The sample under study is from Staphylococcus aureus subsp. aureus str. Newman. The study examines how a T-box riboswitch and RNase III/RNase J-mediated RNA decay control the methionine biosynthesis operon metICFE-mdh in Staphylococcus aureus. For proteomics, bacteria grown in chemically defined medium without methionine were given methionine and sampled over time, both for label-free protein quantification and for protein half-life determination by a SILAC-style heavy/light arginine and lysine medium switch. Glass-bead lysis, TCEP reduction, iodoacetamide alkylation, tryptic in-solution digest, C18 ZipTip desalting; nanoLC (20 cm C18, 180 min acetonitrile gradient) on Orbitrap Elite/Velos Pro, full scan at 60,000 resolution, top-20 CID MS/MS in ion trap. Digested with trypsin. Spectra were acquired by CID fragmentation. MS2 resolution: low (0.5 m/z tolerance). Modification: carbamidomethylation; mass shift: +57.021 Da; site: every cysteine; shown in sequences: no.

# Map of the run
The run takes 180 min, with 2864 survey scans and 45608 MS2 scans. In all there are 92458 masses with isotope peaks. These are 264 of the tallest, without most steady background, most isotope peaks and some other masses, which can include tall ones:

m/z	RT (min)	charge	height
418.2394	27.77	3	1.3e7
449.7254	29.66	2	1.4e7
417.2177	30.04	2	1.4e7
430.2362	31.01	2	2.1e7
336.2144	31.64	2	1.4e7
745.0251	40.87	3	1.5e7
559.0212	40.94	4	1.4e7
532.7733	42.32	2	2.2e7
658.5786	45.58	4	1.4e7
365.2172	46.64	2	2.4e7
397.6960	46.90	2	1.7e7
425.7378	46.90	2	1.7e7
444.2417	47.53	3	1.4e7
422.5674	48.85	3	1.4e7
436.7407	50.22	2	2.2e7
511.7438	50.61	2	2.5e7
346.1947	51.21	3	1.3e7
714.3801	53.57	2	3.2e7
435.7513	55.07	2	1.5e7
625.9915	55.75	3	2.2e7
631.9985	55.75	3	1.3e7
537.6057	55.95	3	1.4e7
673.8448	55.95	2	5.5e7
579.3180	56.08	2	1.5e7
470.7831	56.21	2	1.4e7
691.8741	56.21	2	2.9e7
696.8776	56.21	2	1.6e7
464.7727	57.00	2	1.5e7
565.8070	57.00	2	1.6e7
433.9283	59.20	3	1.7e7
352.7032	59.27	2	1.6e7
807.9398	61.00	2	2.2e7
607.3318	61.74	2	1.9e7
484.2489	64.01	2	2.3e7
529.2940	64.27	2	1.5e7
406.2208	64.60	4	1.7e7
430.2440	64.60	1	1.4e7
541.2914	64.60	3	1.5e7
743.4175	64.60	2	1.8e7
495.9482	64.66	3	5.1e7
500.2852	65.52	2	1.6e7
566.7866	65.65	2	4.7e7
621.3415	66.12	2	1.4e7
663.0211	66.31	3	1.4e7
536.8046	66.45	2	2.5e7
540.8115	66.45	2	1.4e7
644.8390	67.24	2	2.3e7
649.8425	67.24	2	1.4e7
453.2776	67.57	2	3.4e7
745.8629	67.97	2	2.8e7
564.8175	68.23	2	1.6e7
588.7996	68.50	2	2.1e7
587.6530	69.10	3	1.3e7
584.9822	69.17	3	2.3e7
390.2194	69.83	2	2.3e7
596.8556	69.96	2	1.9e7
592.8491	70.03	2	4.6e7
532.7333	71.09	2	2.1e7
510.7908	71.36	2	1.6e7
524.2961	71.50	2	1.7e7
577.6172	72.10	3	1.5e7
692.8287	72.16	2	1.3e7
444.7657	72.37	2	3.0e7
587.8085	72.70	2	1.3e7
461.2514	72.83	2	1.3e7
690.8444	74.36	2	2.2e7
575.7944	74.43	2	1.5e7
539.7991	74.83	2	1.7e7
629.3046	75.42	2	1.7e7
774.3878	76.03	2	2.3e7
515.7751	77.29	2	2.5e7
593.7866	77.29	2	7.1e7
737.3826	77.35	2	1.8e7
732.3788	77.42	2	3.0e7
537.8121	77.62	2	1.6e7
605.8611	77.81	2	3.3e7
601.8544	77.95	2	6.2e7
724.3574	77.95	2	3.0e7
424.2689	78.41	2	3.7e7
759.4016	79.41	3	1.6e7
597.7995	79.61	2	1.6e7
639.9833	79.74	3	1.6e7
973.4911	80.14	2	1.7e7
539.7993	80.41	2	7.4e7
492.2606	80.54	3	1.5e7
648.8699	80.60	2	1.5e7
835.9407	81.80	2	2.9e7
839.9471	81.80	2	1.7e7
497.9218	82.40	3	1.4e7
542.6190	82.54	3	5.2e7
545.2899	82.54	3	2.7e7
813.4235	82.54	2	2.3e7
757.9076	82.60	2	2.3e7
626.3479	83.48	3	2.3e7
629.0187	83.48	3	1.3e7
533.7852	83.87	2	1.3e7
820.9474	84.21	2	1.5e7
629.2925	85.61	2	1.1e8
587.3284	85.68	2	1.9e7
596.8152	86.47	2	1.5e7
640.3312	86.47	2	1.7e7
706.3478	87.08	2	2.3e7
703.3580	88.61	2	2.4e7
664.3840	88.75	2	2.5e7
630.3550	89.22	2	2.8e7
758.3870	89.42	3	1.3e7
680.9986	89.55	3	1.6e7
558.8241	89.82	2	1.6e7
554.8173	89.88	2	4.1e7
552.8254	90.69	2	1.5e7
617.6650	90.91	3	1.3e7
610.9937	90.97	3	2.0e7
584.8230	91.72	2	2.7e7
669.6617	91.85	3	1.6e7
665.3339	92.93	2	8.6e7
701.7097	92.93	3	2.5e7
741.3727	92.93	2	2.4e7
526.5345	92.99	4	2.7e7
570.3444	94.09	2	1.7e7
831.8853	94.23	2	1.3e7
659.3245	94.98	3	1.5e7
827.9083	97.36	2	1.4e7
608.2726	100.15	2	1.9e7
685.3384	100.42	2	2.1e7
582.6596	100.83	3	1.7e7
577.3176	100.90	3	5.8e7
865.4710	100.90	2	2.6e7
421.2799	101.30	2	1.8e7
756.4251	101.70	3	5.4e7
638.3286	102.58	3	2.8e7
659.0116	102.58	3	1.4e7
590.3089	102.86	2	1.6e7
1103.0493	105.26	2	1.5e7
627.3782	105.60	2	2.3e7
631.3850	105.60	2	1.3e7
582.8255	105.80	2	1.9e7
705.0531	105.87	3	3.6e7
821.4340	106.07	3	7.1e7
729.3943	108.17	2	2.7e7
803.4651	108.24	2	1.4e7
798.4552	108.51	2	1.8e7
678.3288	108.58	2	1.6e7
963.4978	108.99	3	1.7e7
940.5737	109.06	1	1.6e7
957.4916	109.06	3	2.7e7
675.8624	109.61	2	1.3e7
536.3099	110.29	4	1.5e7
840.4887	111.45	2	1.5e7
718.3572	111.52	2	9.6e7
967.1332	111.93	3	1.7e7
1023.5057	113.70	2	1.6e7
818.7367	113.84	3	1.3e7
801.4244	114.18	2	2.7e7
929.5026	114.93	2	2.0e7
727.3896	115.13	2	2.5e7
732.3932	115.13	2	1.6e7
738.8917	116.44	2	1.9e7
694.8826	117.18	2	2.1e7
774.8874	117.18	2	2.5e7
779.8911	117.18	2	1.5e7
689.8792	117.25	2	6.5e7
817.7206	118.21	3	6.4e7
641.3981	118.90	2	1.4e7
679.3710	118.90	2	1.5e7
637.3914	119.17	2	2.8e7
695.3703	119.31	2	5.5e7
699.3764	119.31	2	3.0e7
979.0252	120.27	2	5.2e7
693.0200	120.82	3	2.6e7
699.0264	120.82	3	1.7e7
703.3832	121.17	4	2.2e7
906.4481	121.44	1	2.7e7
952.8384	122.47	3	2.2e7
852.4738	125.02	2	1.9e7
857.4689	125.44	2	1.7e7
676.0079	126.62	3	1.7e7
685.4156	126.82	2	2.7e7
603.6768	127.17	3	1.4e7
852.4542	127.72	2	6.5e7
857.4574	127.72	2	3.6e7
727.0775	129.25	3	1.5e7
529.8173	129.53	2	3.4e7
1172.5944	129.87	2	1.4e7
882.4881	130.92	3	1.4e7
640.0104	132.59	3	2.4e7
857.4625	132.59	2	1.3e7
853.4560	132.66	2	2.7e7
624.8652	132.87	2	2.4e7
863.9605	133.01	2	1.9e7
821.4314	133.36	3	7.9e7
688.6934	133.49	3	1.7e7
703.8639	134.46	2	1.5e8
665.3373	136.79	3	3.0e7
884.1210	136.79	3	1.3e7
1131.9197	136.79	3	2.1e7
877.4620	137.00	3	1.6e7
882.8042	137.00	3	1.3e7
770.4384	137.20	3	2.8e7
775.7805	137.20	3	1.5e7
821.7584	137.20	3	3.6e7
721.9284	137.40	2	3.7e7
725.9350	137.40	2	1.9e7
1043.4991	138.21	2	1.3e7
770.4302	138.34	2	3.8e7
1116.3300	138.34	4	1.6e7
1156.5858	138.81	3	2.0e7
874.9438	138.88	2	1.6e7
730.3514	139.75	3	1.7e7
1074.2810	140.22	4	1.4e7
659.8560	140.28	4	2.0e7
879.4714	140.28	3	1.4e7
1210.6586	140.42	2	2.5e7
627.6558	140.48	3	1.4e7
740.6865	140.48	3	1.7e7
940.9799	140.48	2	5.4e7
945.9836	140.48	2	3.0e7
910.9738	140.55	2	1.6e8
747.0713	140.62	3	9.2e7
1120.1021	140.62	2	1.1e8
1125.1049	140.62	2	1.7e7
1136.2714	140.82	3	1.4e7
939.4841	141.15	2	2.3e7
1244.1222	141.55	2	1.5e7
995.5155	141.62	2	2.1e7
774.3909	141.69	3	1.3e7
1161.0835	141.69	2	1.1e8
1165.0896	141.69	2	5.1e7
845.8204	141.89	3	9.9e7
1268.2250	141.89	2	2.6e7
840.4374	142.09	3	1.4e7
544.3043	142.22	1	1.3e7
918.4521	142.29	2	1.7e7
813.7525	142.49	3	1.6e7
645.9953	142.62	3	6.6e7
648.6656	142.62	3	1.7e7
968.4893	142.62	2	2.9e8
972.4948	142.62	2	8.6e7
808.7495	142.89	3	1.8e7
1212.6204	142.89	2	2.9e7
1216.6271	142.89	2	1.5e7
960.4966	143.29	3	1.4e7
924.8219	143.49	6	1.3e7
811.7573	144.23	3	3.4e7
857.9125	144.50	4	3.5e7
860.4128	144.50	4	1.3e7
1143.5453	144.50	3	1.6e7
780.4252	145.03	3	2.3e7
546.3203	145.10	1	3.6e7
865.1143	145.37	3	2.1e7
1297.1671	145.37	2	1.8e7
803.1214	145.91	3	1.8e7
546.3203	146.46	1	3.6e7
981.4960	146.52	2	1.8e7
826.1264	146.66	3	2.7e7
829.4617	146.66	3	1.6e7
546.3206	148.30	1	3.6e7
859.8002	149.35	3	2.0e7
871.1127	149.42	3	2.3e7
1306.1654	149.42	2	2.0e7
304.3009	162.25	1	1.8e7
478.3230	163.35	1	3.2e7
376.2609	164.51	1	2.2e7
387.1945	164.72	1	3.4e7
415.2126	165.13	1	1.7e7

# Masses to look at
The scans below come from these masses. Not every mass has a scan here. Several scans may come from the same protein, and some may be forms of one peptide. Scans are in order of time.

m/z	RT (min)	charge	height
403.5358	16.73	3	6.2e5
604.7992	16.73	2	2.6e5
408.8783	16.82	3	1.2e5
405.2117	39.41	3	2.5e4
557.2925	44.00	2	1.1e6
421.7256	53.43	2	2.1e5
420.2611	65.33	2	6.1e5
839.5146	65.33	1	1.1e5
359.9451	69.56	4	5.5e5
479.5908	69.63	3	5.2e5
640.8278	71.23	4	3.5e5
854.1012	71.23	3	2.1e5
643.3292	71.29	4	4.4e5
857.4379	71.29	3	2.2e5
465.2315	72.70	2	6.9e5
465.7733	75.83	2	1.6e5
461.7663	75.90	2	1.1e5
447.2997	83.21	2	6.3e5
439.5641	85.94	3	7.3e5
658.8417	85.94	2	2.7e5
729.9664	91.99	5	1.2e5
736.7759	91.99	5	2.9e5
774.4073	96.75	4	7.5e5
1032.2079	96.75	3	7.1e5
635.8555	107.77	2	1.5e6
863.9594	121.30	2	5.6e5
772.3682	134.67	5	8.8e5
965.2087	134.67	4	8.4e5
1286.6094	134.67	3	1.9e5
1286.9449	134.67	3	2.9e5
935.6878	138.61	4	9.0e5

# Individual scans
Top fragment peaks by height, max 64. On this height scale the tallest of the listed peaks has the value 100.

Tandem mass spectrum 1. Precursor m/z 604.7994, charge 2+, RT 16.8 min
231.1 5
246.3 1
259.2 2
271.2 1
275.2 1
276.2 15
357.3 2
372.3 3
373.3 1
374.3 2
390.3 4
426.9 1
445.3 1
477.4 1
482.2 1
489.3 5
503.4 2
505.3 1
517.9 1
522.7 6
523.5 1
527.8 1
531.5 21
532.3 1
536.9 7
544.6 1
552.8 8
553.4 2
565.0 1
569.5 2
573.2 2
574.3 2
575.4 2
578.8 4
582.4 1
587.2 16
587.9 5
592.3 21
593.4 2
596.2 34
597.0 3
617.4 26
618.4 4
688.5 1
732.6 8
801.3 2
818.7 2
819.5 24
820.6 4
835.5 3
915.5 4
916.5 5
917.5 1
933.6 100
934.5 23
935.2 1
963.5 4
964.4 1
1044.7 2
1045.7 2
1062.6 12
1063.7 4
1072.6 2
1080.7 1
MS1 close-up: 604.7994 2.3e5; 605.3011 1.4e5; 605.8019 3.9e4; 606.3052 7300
Rank 1: FKNSDNEQVK
Estimated probability: 0.99
Marked peaks:
  933.6 y8
  596.2 prec-18^2
  617.4 y5
  819.5 y7
  934.5 y8 13C
  531.5 y9^2
  592.3 b5
  276.2 b2
  1062.6 b9
  732.6 y6
  916.5 y8-17
  390.3 b3
  820.6 y7 13C
  963.5 b8
  915.5 y8-18
  1063.7 b9 13C
  618.4 y5 13C
  372.3 b3-18
  835.5 b7
  503.4 y4
  574.3 b5-18
  357.3 y3-17
  593.4 b5 13C
  964.4 b8 13C
  917.5 y8-17 13C

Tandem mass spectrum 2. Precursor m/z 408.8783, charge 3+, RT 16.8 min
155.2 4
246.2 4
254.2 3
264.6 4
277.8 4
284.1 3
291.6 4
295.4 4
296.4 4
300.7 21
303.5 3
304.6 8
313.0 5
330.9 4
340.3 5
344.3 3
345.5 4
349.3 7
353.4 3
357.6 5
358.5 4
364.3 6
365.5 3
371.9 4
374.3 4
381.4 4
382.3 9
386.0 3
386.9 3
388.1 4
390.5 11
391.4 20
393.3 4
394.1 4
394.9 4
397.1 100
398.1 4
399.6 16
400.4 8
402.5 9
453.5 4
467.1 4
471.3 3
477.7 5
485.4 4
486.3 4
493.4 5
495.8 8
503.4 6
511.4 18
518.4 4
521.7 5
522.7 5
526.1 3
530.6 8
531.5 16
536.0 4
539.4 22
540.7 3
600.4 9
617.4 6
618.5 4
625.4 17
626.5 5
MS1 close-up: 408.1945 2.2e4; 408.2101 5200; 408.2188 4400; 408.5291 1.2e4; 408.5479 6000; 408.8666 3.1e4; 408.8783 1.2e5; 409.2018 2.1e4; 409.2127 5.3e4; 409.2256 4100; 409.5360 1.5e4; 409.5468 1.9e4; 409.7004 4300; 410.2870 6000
Rank 1: FK[Label:13C(6)15N(2)]NSDNEQVK[Label:13C(6)15N(2)]
Estimated probability: 0.99
Marked peaks:
  539.4 y9^2
  300.7 b5^2
  511.4 y4
  625.4 y5
  600.4 b5
  382.3 y3
  530.6 y9-18^2
  626.5 y5 13C
  155.2 y1
  485.4 b4
  254.2 y2

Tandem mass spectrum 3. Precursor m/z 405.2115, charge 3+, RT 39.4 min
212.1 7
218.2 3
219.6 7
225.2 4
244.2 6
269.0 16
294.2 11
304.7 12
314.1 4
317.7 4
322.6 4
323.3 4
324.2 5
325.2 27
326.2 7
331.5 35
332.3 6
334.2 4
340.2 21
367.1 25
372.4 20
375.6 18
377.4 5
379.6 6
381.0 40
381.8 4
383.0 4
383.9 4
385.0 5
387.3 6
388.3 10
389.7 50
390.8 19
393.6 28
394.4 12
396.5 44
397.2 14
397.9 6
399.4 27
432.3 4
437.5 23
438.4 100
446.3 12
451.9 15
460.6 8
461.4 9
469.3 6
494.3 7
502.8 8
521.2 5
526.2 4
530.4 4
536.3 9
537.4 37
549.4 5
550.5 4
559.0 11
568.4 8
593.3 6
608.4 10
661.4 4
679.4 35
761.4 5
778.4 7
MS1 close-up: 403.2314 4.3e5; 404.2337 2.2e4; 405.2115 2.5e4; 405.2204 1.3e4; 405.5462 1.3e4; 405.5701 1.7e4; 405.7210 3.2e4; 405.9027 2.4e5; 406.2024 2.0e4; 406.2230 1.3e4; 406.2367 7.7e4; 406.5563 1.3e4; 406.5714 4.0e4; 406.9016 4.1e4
Rank 1: YEEIEKKM[Oxidation]K
Estimated probability: 0.90
Marked peaks:
  396.5 b6^2 or y6^2
  679.4 y5
  399.4 prec-18^3
  340.2 y5^2
  451.9 b7-18^2
  294.2 y2

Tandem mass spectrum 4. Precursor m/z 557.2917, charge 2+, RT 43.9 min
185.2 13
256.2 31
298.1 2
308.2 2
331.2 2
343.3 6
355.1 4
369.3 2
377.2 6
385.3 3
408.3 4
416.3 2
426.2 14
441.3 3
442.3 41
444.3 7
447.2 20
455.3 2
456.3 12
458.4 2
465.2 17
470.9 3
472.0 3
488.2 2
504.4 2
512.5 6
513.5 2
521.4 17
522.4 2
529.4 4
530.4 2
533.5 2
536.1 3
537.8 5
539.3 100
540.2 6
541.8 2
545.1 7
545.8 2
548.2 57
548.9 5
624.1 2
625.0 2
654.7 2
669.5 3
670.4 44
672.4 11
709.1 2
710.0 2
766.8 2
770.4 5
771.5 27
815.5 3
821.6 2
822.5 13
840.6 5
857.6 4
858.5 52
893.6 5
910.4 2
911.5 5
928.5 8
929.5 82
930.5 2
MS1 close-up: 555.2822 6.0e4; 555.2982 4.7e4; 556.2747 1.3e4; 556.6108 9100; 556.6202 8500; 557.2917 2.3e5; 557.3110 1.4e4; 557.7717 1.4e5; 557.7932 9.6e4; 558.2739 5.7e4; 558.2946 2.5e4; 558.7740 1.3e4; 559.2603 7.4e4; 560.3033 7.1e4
Rank 1: AIASTIDGEAR[Label:13C(6)15N(4)]
Estimated probability: 0.99
Marked peaks:
  539.3 b6-18 or y5-18
  929.5 y9
  548.2 prec-18^2
  858.5 y8
  670.4 y6
  442.3 y4
  256.2 y2 or b3
  771.5 y7
  465.2 y9^2
  426.2 b5-18
  185.2 y1 or b2
  456.3 y9-18^2
  672.4 b7
  444.3 b5
  343.3 b4
  529.4 a6
  385.3 y3
  416.3 a5
  930.5 y9 13C

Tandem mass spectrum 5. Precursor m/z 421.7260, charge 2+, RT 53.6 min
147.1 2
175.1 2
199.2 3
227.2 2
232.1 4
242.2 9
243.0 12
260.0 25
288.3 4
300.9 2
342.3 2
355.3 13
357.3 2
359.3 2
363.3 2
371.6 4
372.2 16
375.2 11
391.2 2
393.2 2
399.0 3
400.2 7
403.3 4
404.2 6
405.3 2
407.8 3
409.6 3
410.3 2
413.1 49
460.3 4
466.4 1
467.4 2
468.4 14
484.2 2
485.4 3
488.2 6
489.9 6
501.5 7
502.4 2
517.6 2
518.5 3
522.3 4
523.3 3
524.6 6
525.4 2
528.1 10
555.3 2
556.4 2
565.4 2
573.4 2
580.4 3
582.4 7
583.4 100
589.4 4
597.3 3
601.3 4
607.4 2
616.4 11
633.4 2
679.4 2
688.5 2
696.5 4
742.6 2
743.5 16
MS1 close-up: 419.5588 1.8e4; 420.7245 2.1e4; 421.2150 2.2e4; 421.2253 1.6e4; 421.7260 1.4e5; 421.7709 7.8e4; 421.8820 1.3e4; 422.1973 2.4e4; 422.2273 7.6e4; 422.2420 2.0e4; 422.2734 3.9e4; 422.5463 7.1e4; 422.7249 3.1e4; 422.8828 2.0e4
Rank 1: VCDILGR[Label:13C(6)15N(4)]
Estimated probability: 0.99
Marked peaks:
  583.4 y5
  413.1 prec-18^2
  260.0 b2
  743.5 y6
  372.2 y6^2
  468.4 y4
  355.3 y3
  375.2 b3
  242.2 y2 or b2-18
  488.2 b4
  601.3 b5
  232.1 a2
  460.3 a4

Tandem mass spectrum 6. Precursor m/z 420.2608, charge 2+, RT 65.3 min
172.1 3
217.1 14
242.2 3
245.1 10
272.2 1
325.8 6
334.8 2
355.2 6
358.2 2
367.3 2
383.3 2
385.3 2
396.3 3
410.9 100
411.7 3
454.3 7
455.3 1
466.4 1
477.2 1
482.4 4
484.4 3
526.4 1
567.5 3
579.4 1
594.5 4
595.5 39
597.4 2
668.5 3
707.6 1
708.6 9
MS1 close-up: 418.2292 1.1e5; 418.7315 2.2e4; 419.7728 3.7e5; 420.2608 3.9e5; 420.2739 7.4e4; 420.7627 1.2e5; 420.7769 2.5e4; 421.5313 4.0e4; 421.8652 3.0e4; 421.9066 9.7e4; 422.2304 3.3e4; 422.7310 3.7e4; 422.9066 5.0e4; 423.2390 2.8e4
Rank 1: MLLVVEK[Label:13C(6)15N(2)]
Estimated probability: 0.95
Marked peaks:
  410.9 prec-18^2
  595.5 y5
  217.1 a2
  245.1 b2
  708.6 y6
  482.4 y4
  358.2 b3
  383.3 y3

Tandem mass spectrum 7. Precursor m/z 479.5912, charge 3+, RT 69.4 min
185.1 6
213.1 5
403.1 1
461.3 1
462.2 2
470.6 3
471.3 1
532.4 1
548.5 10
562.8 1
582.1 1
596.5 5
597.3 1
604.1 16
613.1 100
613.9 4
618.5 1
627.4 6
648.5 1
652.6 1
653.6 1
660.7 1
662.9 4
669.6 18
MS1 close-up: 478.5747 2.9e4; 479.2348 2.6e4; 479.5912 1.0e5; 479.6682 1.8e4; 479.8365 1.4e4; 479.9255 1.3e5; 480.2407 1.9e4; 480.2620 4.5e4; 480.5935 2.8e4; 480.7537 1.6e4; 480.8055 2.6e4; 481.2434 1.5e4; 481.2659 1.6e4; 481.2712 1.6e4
Rank 1: VLEFYHPEFKK
Estimated probability: 0.99
Marked peaks:
  613.1 y9^2
  669.6 y10^2
  604.1 y9-18^2
  548.5 y8^2
  185.1 a2
  213.1 b2

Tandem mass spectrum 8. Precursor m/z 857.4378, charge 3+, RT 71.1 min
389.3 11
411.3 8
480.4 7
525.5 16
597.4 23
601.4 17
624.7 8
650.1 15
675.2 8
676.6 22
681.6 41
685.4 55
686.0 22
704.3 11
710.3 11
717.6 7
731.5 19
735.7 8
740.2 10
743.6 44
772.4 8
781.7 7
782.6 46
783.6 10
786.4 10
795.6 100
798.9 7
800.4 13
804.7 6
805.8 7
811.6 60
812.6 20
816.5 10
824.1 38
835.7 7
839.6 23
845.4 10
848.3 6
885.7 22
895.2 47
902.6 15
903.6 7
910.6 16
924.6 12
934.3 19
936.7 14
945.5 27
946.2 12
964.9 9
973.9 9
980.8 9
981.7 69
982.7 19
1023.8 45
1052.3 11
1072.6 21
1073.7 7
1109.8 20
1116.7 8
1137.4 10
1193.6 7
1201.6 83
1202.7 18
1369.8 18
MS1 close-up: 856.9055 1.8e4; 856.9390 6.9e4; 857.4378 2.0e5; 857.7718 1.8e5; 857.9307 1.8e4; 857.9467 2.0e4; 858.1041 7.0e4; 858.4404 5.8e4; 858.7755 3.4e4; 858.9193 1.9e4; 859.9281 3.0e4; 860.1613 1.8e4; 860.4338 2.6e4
Rank 1: VESHNHPSAIEPYQGAATGVGGIIR[Label:13C(6)15N(4)]
Estimated probability: 0.99
Marked peaks:
  795.6 b14^2
  1201.6 b11
  981.7 y11
  685.4 y14^2
  895.2 b17^2
  782.6 y8
  1023.8 b20^2
  681.6 y7
  824.1 b15^2
  945.5 b18^2
  597.4 b17^3
  885.7 y18^2
  676.6 y14-18^2
  1072.6 b10
  1109.8 y12
  934.3 y19^2
  982.7 y11 13C
  731.5 b13^2
  1369.8 y14
  1202.7 b11 13C
  601.4 b11^2
  525.5 y5
  650.1 b12^2 or b19^3
  936.7 b18-18^2
  924.6 y10
  1052.3 b21^2
  704.3 b6
  783.6 y8 13C
  1137.4 b23^2
  411.3 y3
  1193.6 b24^2
  781.7 y23^3
  1073.7 b10 13C
  835.7 y9-18
  480.4 b9^2

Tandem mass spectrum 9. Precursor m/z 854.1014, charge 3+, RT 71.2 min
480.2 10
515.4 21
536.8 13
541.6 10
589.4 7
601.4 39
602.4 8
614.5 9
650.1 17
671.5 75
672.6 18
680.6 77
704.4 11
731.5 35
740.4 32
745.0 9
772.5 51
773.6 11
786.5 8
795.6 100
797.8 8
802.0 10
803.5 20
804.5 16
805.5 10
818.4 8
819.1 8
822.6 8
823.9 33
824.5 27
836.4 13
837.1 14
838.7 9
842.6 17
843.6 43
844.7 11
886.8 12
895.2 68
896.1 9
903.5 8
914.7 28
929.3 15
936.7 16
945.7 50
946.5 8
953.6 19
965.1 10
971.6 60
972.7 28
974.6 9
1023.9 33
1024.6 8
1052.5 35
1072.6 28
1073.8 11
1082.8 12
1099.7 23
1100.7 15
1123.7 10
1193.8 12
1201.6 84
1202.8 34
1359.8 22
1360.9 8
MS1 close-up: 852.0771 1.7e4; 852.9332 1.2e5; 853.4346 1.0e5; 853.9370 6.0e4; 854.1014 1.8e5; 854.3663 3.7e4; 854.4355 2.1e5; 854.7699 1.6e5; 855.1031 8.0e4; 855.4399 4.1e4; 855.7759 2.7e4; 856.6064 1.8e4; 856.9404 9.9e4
Compared with scan 8, the neutral mass is about 10.01 Da lighter. Shared peaks include scan 8's b11^2, b13^2, b14^2, b15^2, b17^2, b18^2, b20^2 and b24^2. Shifted by that mass: that scan's y5 to 515.4, y7 to 671.5, y8 to 772.5, y10 to 914.7, y11 to 971.6.
Rank 1: VESHNHPSAIEPYQGAATGVGGIIR
Estimated probability: 0.99
Marked peaks:
  795.6 b14^2
  1201.6 b11
  680.6 y14^2
  671.5 y7
  895.2 b17^2
  971.6 y11
  772.5 y8
  945.7 b18^2
  843.6 y9
  601.4 b11^2
  731.5 b13^2
  1202.8 b11 13C
  1023.9 b20^2
  823.9 b15^2
  1072.6 b10
  914.7 y10
  972.7 y11 13C
  1099.7 y12
  1359.8 y14
  515.4 y5
  953.6 y11-18
  672.6 y7 13C
  936.7 b18-18^2
  929.3 y19^2
  1100.7 y12 13C
  837.1 y17^2
  536.8 b10^2
  1193.8 b24^2
  1073.8 b10 13C
  704.4 b6
  773.6 y8 13C
  844.7 y9 13C
  965.1 b19-18^2
  541.6 y12-18^2
  745.0 y15^2
  614.5 y6
  786.5 b14-18^2
  1360.9 y14 13C

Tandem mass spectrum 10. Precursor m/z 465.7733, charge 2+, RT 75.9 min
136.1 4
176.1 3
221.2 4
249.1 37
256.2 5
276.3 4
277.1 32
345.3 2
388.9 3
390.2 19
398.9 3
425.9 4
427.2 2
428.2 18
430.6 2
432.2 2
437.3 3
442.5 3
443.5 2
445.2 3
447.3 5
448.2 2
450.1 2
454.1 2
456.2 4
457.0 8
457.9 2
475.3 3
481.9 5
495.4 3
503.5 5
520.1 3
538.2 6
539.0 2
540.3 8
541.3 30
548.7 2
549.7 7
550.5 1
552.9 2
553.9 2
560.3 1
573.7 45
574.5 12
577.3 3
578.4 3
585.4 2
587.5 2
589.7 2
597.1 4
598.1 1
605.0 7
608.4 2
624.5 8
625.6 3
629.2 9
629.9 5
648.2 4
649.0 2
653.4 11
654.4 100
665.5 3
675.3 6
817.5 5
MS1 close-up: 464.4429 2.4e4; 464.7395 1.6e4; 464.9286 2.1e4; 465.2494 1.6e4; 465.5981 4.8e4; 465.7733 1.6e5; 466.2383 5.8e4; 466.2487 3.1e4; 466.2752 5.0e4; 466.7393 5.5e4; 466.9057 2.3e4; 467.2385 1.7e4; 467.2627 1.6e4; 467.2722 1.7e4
Rank 1: LYLIGDTK[Label:13C(6)15N(2)]
Estimated probability: 0.99
Marked peaks:
  654.4 y6
  249.1 a2
  277.1 b2
  541.3 y5
  390.2 b3
  428.2 y4
  675.3 b6
  503.5 b4
  256.2 y2
  817.5 y7
  136.1 imm Y
  475.3 a4
  560.3 b5

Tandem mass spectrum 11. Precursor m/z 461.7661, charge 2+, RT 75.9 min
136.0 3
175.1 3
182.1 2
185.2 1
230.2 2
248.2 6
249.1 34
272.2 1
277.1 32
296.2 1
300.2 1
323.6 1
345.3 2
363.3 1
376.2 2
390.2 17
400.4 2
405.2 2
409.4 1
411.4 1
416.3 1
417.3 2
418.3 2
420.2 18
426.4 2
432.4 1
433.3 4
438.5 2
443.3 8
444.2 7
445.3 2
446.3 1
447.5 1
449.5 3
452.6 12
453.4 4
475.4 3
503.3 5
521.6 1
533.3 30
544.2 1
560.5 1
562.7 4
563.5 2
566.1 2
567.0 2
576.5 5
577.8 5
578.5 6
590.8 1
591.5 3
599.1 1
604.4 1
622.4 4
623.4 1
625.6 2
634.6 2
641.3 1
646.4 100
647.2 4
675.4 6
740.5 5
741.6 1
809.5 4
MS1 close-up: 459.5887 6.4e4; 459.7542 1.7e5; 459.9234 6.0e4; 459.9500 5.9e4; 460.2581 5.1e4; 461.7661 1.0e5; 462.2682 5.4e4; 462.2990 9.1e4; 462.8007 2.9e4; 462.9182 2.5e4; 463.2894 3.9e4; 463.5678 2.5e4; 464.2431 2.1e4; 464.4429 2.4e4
Compared with scan 10, this peptide measures about 8.01 Da lighter. Shared peaks include scan 10's b2, b3, b4 and b6. Moved by the same mass: scan 10's y2 to 248.2, y4 to 420.2, y5 to 533.3, y6 to 646.4, y7 to 809.5.
Rank 1: LYLIGDTK
Estimated probability: 0.99
Marked peaks:
  646.4 y6
  249.1 a2
  277.1 b2
  533.3 y5
  420.2 y4
  390.2 b3
  452.6 prec-18^2
  248.2 y2
  675.4 b6
  503.3 b4
  809.5 y7
  136.0 imm Y
  475.4 a4

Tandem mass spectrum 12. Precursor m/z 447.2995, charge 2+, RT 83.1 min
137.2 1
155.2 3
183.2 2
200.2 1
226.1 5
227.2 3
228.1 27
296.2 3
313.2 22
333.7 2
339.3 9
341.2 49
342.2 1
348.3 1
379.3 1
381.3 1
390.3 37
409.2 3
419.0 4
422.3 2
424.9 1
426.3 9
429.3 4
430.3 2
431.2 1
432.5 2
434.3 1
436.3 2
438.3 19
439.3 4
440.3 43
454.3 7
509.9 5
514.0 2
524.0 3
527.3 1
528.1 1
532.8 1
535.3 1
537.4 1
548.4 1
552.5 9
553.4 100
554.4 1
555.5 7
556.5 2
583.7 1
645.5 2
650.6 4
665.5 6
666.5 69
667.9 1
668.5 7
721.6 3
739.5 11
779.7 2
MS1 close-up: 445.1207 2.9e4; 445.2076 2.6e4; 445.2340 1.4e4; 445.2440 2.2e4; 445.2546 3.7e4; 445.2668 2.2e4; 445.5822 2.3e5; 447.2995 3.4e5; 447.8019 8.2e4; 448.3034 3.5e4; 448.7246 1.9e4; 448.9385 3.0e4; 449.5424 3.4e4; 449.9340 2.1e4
Rank 1: GGLLITLAK[Label:13C(6)15N(2)]
Estimated probability: 0.99
Marked peaks:
  553.4 y5
  666.5 y6
  341.2 b4
  440.3 y4
  390.3 y7^2
  228.1 b3
  313.2 a4
  438.3 prec-18^2
  739.5 b8
  426.3 a5
  339.3 y3
  555.5 b6
  454.3 b5
  668.5 b7
  226.1 y2
  419.0 y8^2
  650.6 b7-18
  721.6 b8-18
  155.2 y1
  779.7 y7
  422.3 y4-18
  556.5 b6 13C
  554.4 y5 13C

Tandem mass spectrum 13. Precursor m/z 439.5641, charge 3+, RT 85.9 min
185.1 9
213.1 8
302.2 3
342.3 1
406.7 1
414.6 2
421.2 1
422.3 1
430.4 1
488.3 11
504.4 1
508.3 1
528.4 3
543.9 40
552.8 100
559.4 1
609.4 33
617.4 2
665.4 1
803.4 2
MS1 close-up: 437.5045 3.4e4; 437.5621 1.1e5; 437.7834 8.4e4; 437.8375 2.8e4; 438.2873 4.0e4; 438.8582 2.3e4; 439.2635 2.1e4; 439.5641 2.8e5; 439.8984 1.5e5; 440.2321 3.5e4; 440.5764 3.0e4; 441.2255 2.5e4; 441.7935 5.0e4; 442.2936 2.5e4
Compared with scan 7, this peptide measures about 120.08 Da lighter. Recurring here: that scan's b2. Shifted by that mass, divided by the ion's charge: scan 7's y8^2 to 488.3 (y7^2 here), y9^2 to 552.8 (y8^2 here), y10^2 to 609.4 (y9^2 here).
Rank 1: VLEFYHPEFK[Label:13C(6)15N(2)]
Estimated probability: 0.99
Marked peaks:
  552.8 y8^2
  543.9 y8-18^2
  609.4 y9^2
  488.3 y7^2
  185.1 a2
  213.1 b2
  528.4 y4
  302.2 y2
  665.4 y5

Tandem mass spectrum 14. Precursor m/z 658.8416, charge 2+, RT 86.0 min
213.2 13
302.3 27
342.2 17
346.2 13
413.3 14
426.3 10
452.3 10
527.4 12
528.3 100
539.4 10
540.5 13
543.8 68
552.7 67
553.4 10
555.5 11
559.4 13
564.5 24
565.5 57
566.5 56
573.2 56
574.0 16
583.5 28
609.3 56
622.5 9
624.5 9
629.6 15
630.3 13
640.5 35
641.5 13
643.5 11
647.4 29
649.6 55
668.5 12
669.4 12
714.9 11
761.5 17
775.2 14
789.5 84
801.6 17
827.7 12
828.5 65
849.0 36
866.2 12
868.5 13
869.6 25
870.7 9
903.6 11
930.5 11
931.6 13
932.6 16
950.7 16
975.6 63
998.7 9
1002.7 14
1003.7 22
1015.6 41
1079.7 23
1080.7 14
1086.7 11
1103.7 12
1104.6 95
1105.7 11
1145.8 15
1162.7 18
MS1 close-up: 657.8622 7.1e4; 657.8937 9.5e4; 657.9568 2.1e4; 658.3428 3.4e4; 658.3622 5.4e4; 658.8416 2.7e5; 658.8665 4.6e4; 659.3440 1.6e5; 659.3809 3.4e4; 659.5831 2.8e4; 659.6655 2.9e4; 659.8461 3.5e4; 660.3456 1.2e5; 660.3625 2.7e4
The same neutral mass as scan 13, in a different charge state and at about the same time. Shared peaks include that scan's b2, y2, y4, y8^2 and y9^2.
Rank 1: VLEFYHPEFK[Label:13C(6)15N(2)]
Estimated probability: 0.99
Marked peaks:
  528.3 y4
  1104.6 y8
  789.5 b6
  552.7 y8^2
  828.5 y6
  975.6 y7
  609.3 y9^2
  649.6 prec-18^2
  1015.6 b8
  647.4 y5-18
  302.3 y2
  1162.7 b9
  342.2 b3
  413.3 y3-18
  213.2 b2
  868.5 b7-18
  1105.7 y8 13C

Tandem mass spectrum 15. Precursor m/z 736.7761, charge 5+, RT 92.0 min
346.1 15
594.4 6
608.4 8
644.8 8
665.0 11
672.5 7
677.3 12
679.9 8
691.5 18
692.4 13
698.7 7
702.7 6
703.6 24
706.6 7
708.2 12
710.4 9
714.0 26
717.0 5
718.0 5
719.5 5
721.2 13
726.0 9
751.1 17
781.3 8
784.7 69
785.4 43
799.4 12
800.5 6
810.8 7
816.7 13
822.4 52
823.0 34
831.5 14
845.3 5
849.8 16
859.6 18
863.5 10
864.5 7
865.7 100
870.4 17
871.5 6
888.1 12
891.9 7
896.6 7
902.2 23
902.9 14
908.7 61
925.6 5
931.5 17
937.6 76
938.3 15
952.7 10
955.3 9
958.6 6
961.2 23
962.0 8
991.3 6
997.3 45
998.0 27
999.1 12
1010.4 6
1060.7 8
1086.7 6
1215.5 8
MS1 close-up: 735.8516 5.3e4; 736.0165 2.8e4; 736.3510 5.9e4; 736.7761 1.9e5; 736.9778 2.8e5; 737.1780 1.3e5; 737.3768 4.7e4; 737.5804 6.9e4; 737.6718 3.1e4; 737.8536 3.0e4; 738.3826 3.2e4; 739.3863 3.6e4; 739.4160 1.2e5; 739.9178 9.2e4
Rank 1: DGIHGATFASEELTEESESK[Label:13C(6)15N(2)]R[Label:13C(6)15N(4)]PSVQIGDPFVGK[Label:13C(6)15N(2)]K[Label:13C(6)15N(2)]
Estimated probability: 0.99
Marked peaks:
  865.7 y23^3
  937.6 y25^3
  784.7 y21^3
  908.7 y24^3
  822.4 y22^3
  997.3 y18^2
  961.2 y26^3
  859.6 b24^3 or y23-18^3
  691.5 y6
  870.4 b9
  708.2 y19^3
  799.4 b8
  888.1 b17^2
  665.0 b13^2 or y18^3
  863.5 y8
  952.7 b18^2
  781.3 b8-18
  608.4 b12^2
  1215.5 b12
  864.5 y8 13C
  1010.4 y27^3
  594.4 y5
  800.5 b8 13C
  958.6 y9-18
  871.5 b9 13C

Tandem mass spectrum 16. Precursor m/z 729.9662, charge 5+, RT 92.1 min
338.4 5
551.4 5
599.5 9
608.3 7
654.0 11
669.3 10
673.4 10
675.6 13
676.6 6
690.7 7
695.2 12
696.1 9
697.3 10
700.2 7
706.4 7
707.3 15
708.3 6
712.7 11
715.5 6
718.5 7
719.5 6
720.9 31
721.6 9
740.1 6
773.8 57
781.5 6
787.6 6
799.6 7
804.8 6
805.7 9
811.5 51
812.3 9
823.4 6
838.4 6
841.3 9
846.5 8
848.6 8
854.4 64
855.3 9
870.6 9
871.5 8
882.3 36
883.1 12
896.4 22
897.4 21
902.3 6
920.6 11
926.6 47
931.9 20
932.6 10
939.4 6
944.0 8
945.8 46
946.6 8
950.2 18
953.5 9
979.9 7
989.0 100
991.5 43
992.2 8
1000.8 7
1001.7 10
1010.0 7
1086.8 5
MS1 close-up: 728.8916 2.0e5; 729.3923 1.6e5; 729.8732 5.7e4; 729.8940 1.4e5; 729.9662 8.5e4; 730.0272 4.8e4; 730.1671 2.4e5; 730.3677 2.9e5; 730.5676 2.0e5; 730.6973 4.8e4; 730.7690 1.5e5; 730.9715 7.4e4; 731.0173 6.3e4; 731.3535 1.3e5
Relative to scan 15, the neutral mass is about 34.05 Da lighter. Shared peaks include scan 15's b8, b9 and b12^2. Shifted by that mass, divided by the ion's charge: scan 15's y21^3 to 773.8, y22^3 to 811.5, y23^3 to 854.4, y25^3 to 926.6, y26^3 to 950.2.
Rank 1: DGIHGATFASEELTEESESKRPSVQIGDPFVGKK
Estimated probability: 0.90
Marked peaks:
  854.4 y23^3
  773.8 y21^3
  811.5 y22^3
  926.6 y25^3
  991.5 b28^3
  896.4 b25^3
  950.2 y26^3
  707.3 b20^3
  675.6 y6
  654.0 y18^3
  870.6 b9
  608.3 b12^2
  799.6 b8
  715.5 b14^2
  676.6 y6 13C
  939.4 b10-18
  338.4 y6^2
  551.4 b6

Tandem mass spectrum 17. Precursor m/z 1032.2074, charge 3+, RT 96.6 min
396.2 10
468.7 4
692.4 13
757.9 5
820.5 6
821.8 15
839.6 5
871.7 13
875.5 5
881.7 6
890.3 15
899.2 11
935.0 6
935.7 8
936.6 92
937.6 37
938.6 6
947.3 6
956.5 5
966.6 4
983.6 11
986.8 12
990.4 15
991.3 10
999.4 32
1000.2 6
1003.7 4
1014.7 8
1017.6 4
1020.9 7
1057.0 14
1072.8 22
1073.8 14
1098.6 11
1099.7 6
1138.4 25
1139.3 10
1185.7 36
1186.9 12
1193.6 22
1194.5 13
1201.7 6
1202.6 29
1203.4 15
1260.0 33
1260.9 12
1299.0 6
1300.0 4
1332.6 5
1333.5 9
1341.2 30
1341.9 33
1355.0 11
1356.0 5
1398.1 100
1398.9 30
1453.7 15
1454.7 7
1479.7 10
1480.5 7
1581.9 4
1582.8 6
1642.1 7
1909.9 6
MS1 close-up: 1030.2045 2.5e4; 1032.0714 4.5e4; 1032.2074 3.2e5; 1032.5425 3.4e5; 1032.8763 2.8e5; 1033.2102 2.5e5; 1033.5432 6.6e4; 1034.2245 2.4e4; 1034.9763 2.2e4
Rank 1: HYLYDQYDQQVGANTIIK[Label:13C(6)15N(2)]PGLQASVVR[Label:13C(6)15N(4)]
Estimated probability: 0.99
Marked peaks:
  1398.1 y25^2
  936.6 y9
  937.6 y9 13C
  1185.7 y11
  1260.0 y23^2
  999.4 y19^2
  1341.2 y24^2
  1202.6 y22^2
  1138.4 y21^2
  1072.8 y10
  1453.7 b11
  890.3 b15-18^2 or b15-17^2
  821.8 y16^2
  1057.0 y20^2
  1073.8 y10 13C
  692.4 b5
  986.8 y26^3
  1098.6 b8
  899.2 b15^2
  983.6 b7
  1479.7 y26^2
  396.2 b3-18
  1642.1 y16
  1454.7 b11 13C
  820.5 b6
  1099.7 b8 13C
  935.0 y18^2
  1909.9 b16
  1299.0 y12
  839.6 y8
  757.9 y14^2
  1581.9 b13
  1300.0 y12 13C
  966.6 b7-17

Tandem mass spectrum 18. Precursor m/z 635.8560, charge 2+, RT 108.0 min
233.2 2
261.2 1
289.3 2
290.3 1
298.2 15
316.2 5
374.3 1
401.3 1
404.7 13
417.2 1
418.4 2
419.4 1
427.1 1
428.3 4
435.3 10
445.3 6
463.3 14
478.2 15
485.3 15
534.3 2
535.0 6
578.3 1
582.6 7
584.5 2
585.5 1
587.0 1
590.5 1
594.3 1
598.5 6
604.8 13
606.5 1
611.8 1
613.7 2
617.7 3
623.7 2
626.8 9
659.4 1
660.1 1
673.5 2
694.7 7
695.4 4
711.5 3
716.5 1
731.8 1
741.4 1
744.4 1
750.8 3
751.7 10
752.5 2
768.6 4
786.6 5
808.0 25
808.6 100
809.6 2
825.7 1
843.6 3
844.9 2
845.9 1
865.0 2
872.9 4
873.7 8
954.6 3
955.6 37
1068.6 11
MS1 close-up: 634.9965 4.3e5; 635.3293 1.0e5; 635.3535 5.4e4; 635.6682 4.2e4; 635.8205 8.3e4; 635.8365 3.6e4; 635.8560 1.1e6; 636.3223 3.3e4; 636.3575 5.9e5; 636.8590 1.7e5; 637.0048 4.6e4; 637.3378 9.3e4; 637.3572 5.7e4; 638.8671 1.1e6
Rank 1: TTIFPILGGGER[Label:13C(6)15N(4)]
Estimated probability: 0.99
Marked peaks:
  808.6 y8
  955.6 y9
  478.2 y9^2
  298.2 b3-18
  485.3 y5
  463.3 b4
  404.7 y8^2
  1068.6 y10 or b11-18
  435.3 a4
  626.8 prec-18^2
  535.0 y10^2
  445.3 b4-18
  598.5 y6
  316.2 b3
  786.6 b7
  428.3 y4
  768.6 b7-18
  843.6 b8
  711.5 y7
  809.6 y8 13C

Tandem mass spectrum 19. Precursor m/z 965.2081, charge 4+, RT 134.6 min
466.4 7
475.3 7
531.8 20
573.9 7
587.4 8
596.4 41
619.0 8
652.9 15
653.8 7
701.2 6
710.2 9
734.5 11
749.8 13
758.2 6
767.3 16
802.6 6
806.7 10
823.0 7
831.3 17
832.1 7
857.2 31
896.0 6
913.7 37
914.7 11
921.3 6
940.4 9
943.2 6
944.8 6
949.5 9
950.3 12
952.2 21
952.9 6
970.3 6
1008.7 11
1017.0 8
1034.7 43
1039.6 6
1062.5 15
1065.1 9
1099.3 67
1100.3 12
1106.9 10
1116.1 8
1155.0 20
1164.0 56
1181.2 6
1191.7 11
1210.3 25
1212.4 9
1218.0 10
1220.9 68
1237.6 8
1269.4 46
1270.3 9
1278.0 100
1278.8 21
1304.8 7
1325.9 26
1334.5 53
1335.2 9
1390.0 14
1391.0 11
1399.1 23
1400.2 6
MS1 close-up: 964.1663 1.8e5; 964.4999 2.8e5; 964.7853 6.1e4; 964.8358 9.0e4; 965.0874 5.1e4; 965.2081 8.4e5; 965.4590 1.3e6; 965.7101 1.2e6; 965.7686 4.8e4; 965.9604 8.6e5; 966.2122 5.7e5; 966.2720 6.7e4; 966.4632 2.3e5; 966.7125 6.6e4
Rank 1: TEHNHDSQLEINNEEELLTLFDEEGNEVLYRK
Estimated probability: 0.99
Marked peaks:
  1278.0 y21^2
  1220.9 y20^2
  1099.3 y18^2
  1164.0 y19^2
  1334.5 y22^2
  1034.7 y17^2
  596.4 b10^2
  913.7 y15^2
  857.2 y14^2
  1210.3 y30^3
  1399.1 y23^2
  531.8 b9^2
  831.3 b14^2
  1062.5 b9
  652.9 b11^2
  749.8 b19^3 or y12^2
  734.5 b6
  806.7 y13^2
  949.5 b8
  1017.0 b17^2
  1304.8 b11
  475.3 b8^2
  896.0 b15^2
  970.3 y16^2

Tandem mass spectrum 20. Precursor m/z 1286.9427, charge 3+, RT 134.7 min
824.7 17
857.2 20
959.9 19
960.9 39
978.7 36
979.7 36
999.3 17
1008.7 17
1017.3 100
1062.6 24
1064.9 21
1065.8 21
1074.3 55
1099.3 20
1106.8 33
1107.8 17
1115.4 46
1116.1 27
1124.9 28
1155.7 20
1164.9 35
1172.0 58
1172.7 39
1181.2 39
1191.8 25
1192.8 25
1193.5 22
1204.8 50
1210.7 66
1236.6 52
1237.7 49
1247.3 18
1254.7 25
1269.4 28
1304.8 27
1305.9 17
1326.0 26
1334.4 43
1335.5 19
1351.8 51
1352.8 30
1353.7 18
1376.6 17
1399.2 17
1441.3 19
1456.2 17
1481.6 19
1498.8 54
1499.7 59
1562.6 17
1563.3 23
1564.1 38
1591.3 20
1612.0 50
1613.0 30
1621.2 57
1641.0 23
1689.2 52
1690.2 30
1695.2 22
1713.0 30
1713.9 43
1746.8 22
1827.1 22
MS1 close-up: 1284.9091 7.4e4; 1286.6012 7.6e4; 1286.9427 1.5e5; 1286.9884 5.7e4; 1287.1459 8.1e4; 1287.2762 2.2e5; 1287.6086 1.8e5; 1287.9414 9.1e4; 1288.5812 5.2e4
Rank 1: TEHNHDSQLEINN[Deamidated]EEELLTLFDEEGNEVLYRK
Estimated probability: 0.50
Next best: TEHNHDSQLEIN[Deamidated]NEEELLTLFDEEGNEVLYRK - 0.40
Marked peaks for the first candidate:
  1210.7 y30^3
  1499.7 y12 13C
  1621.2 y27^2
  1074.3 b18^2
  1498.8 y12
  1689.2 y28^2
  1236.6 y10
  1351.8 y11
  1612.0 y13
  1237.7 y10 13C
  1181.2 b20^2
  960.9 b16^2
  978.7 y8
  1164.9 y29^3
  1713.0 y14
  1613.0 y13 13C
  1352.8 y11 13C
  1124.9 b19^2
  1269.4 y21-18^2
  1304.8 b11
  1254.7 b21^2
  1062.6 b9
  1563.3 y26^2
  1641.0 b28^2
  1746.8 y29^2
  857.2 y14^2
  1099.3 y18^2
  1591.3 b27^2
  1441.3 b24^2
  1456.2 y24^2
  1399.2 y23^2
  1008.7 b17-18^2
  1376.6 b23^2
  1305.9 b11 13C

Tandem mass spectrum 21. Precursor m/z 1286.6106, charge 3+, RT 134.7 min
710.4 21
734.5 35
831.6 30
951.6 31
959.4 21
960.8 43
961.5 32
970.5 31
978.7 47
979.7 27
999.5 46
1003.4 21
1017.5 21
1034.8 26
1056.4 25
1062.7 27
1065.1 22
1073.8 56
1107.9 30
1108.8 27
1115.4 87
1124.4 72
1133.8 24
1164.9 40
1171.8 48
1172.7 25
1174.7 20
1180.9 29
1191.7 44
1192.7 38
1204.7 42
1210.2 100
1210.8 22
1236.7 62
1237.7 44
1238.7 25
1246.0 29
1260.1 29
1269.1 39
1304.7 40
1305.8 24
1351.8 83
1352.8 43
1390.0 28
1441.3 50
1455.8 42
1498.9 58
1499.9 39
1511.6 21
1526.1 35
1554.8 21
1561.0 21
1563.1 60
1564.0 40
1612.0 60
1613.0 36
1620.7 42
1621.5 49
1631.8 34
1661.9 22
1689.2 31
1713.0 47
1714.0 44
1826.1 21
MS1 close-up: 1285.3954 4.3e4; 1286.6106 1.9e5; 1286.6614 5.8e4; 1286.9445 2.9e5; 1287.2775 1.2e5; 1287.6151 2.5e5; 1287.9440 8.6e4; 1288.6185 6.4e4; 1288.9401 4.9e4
Same neutral mass as scan 19, at another charge and at about the same time. Recurring here: scan 19's b6, b9, b11, b14^2, y16^2, y17^2 and y30^3.
Rank 1: TEHNHDSQLEINNEEELLTLFDEEGNEVLYRK
Estimated probability: 0.99
Marked peaks:
  1210.2 y30^3
  1351.8 y11
  1124.4 b19^2
  1236.7 y10
  1563.1 y26^2
  1612.0 y13
  1498.9 y12
  1073.8 b18^2
  978.7 y8
  1713.0 y14
  1714.0 y14 13C
  1237.7 y10 13C
  1191.7 b10
  1352.8 y11 13C
  960.8 b16^2
  1620.7 y27^2
  1304.7 b11
  1499.9 y12 13C
  1192.7 b10 13C
  1613.0 y13 13C
  734.5 b6
  970.5 y16^2
  1689.2 y28^2
  1107.9 y9
  831.6 b14^2
  1180.9 b20^2
  1390.0 y23-18^2
  979.7 y8 13C
  1062.7 b9
  1034.8 y17^2
  1305.8 b11 13C
  1661.9 b14
  1826.1 y15
  1174.7 b10-17

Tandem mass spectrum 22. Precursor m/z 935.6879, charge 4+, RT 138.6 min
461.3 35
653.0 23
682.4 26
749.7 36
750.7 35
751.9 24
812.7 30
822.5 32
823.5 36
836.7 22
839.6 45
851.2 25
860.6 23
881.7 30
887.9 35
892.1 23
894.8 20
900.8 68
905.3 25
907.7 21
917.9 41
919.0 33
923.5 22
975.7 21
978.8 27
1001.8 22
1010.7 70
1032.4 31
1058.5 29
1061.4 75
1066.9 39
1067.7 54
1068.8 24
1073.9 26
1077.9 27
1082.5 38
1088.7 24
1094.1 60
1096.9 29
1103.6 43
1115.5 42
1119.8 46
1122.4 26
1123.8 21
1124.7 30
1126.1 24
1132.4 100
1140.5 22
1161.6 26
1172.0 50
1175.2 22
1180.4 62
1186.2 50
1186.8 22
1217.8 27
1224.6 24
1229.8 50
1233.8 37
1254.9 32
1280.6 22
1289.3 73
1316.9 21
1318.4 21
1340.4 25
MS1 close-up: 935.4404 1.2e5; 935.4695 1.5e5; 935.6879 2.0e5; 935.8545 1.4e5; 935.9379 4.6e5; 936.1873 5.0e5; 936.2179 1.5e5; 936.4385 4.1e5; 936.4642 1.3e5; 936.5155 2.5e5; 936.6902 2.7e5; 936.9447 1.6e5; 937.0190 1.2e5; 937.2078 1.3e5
Against scan 19, the neutral mass is about 118.08 Da lighter. Shared peaks include that scan's b11^2. Moved by the same mass, divided by the ion's charge: scan 19's y17^2 to 975.7 (y16^2 here), y20^2 to 1161.6 (y19^2 here).
Rank 1: TEHNHDSQLEINNEEELLTLFDEEGNEVLYR[Label:13C(6)15N(4)]
Estimated probability: 0.60
Next best: anything else - 0.40
Marked peaks:
  1180.4 b20^2
  1094.1 b28^3
  1186.2 b30^3
  917.9 b23^3
  1233.8 y10
  461.3 y3
  1073.9 b18^2
  1161.6 y19^2
  860.6 y7
  653.0 b11^2
  836.7 b21^3
  975.7 y16^2

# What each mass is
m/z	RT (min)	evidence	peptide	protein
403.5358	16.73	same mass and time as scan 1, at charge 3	FKNSDNEQVK	Uncharacterized protein (A0A0H3KGW2)
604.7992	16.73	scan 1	FKNSDNEQVK	Uncharacterized protein (A0A0H3KGW2)
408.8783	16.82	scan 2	FK[Label:13C(6)15N(2)]NSDNEQVK[Label:13C(6)15N(2)]	Uncharacterized protein (A0A0H3KGW2)
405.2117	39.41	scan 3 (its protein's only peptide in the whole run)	YEEIEKKM[Oxidation]K	Uncharacterized protein (A0A0H3KFY5) (rests on one peptide)
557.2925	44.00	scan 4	AIASTIDGEAR[Label:13C(6)15N(4)]	purL
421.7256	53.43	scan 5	VCDILGR[Label:13C(6)15N(4)]	purL
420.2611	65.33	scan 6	MLLVVEK[Label:13C(6)15N(2)]	purL
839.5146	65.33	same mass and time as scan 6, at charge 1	MLLVVEK[Label:13C(6)15N(2)]	purL
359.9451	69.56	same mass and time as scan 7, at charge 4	VLEFYHPEFKK	NWMN_1516
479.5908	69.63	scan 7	VLEFYHPEFKK	NWMN_1516
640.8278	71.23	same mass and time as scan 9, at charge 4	VESHNHPSAIEPYQGAATGVGGIIR	purL
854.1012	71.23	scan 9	VESHNHPSAIEPYQGAATGVGGIIR	purL
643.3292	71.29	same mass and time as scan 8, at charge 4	VESHNHPSAIEPYQGAATGVGGIIR[Label:13C(6)15N(4)]	purL
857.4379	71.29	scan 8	VESHNHPSAIEPYQGAATGVGGIIR[Label:13C(6)15N(4)]	purL
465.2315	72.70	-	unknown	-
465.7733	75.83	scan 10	LYLIGDTK[Label:13C(6)15N(2)]	purL
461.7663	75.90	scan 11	LYLIGDTK	purL
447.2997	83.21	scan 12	GGLLITLAK[Label:13C(6)15N(2)]	purL
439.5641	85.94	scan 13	VLEFYHPEFK[Label:13C(6)15N(2)]	NWMN_1516
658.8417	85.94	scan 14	VLEFYHPEFK[Label:13C(6)15N(2)]	NWMN_1516
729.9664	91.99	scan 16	DGIHGATFASEELTEESESKRPSVQIGDPFVGKK	purL
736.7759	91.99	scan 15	DGIHGATFASEELTEESESK[Label:13C(6)15N(2)]R[Label:13C(6)15N(4)]PSVQIGDPFVGK[Label:13C(6)15N(2)]K[Label:13C(6)15N(2)]	purL
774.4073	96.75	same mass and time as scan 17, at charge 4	HYLYDQYDQQVGANTIIK[Label:13C(6)15N(2)]PGLQASVVR[Label:13C(6)15N(4)]	purL
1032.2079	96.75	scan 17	HYLYDQYDQQVGANTIIK[Label:13C(6)15N(2)]PGLQASVVR[Label:13C(6)15N(4)]	purL
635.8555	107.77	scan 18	TTIFPILGGGER[Label:13C(6)15N(4)]	codY
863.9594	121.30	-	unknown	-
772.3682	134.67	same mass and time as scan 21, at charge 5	TEHNHDSQLEINNEEELLTLFDEEGNEVLYRK	NWMN_1516
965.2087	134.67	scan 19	TEHNHDSQLEINNEEELLTLFDEEGNEVLYRK	NWMN_1516
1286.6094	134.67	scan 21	TEHNHDSQLEINNEEELLTLFDEEGNEVLYRK	NWMN_1516
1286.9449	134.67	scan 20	TEHNHDSQLEINN[Deamidated]EEELLTLFDEEGNEVLYRK (site uncertain)	NWMN_1516
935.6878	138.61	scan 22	TEHNHDSQLEINNEEELLTLFDEEGNEVLYR[Label:13C(6)15N(4)] (uncertain)	NWMN_1516, if the peptide is right

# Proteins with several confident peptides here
- Scans 4, 5, 6, 8, 9, 10, 11, 12, 15, 16 and 17: 8 peptides of Phosphoribosylformylglycinamidine synthase subunit PurL (purL, A6QFS7). These scans cover residues 31-37, 97-121, 221-254, 322-328, 419-445, 452-462, 574-581 and 634-642 of its 729 residues.
- Scans 7, 13, 14, 19, 20 and 21: 3 peptides of UPF0473 protein NWMN_1516 (NWMN_1516, A6QHF6). These scans cover residues 2-44 of its 102 residues. Scan 22 may belong here too.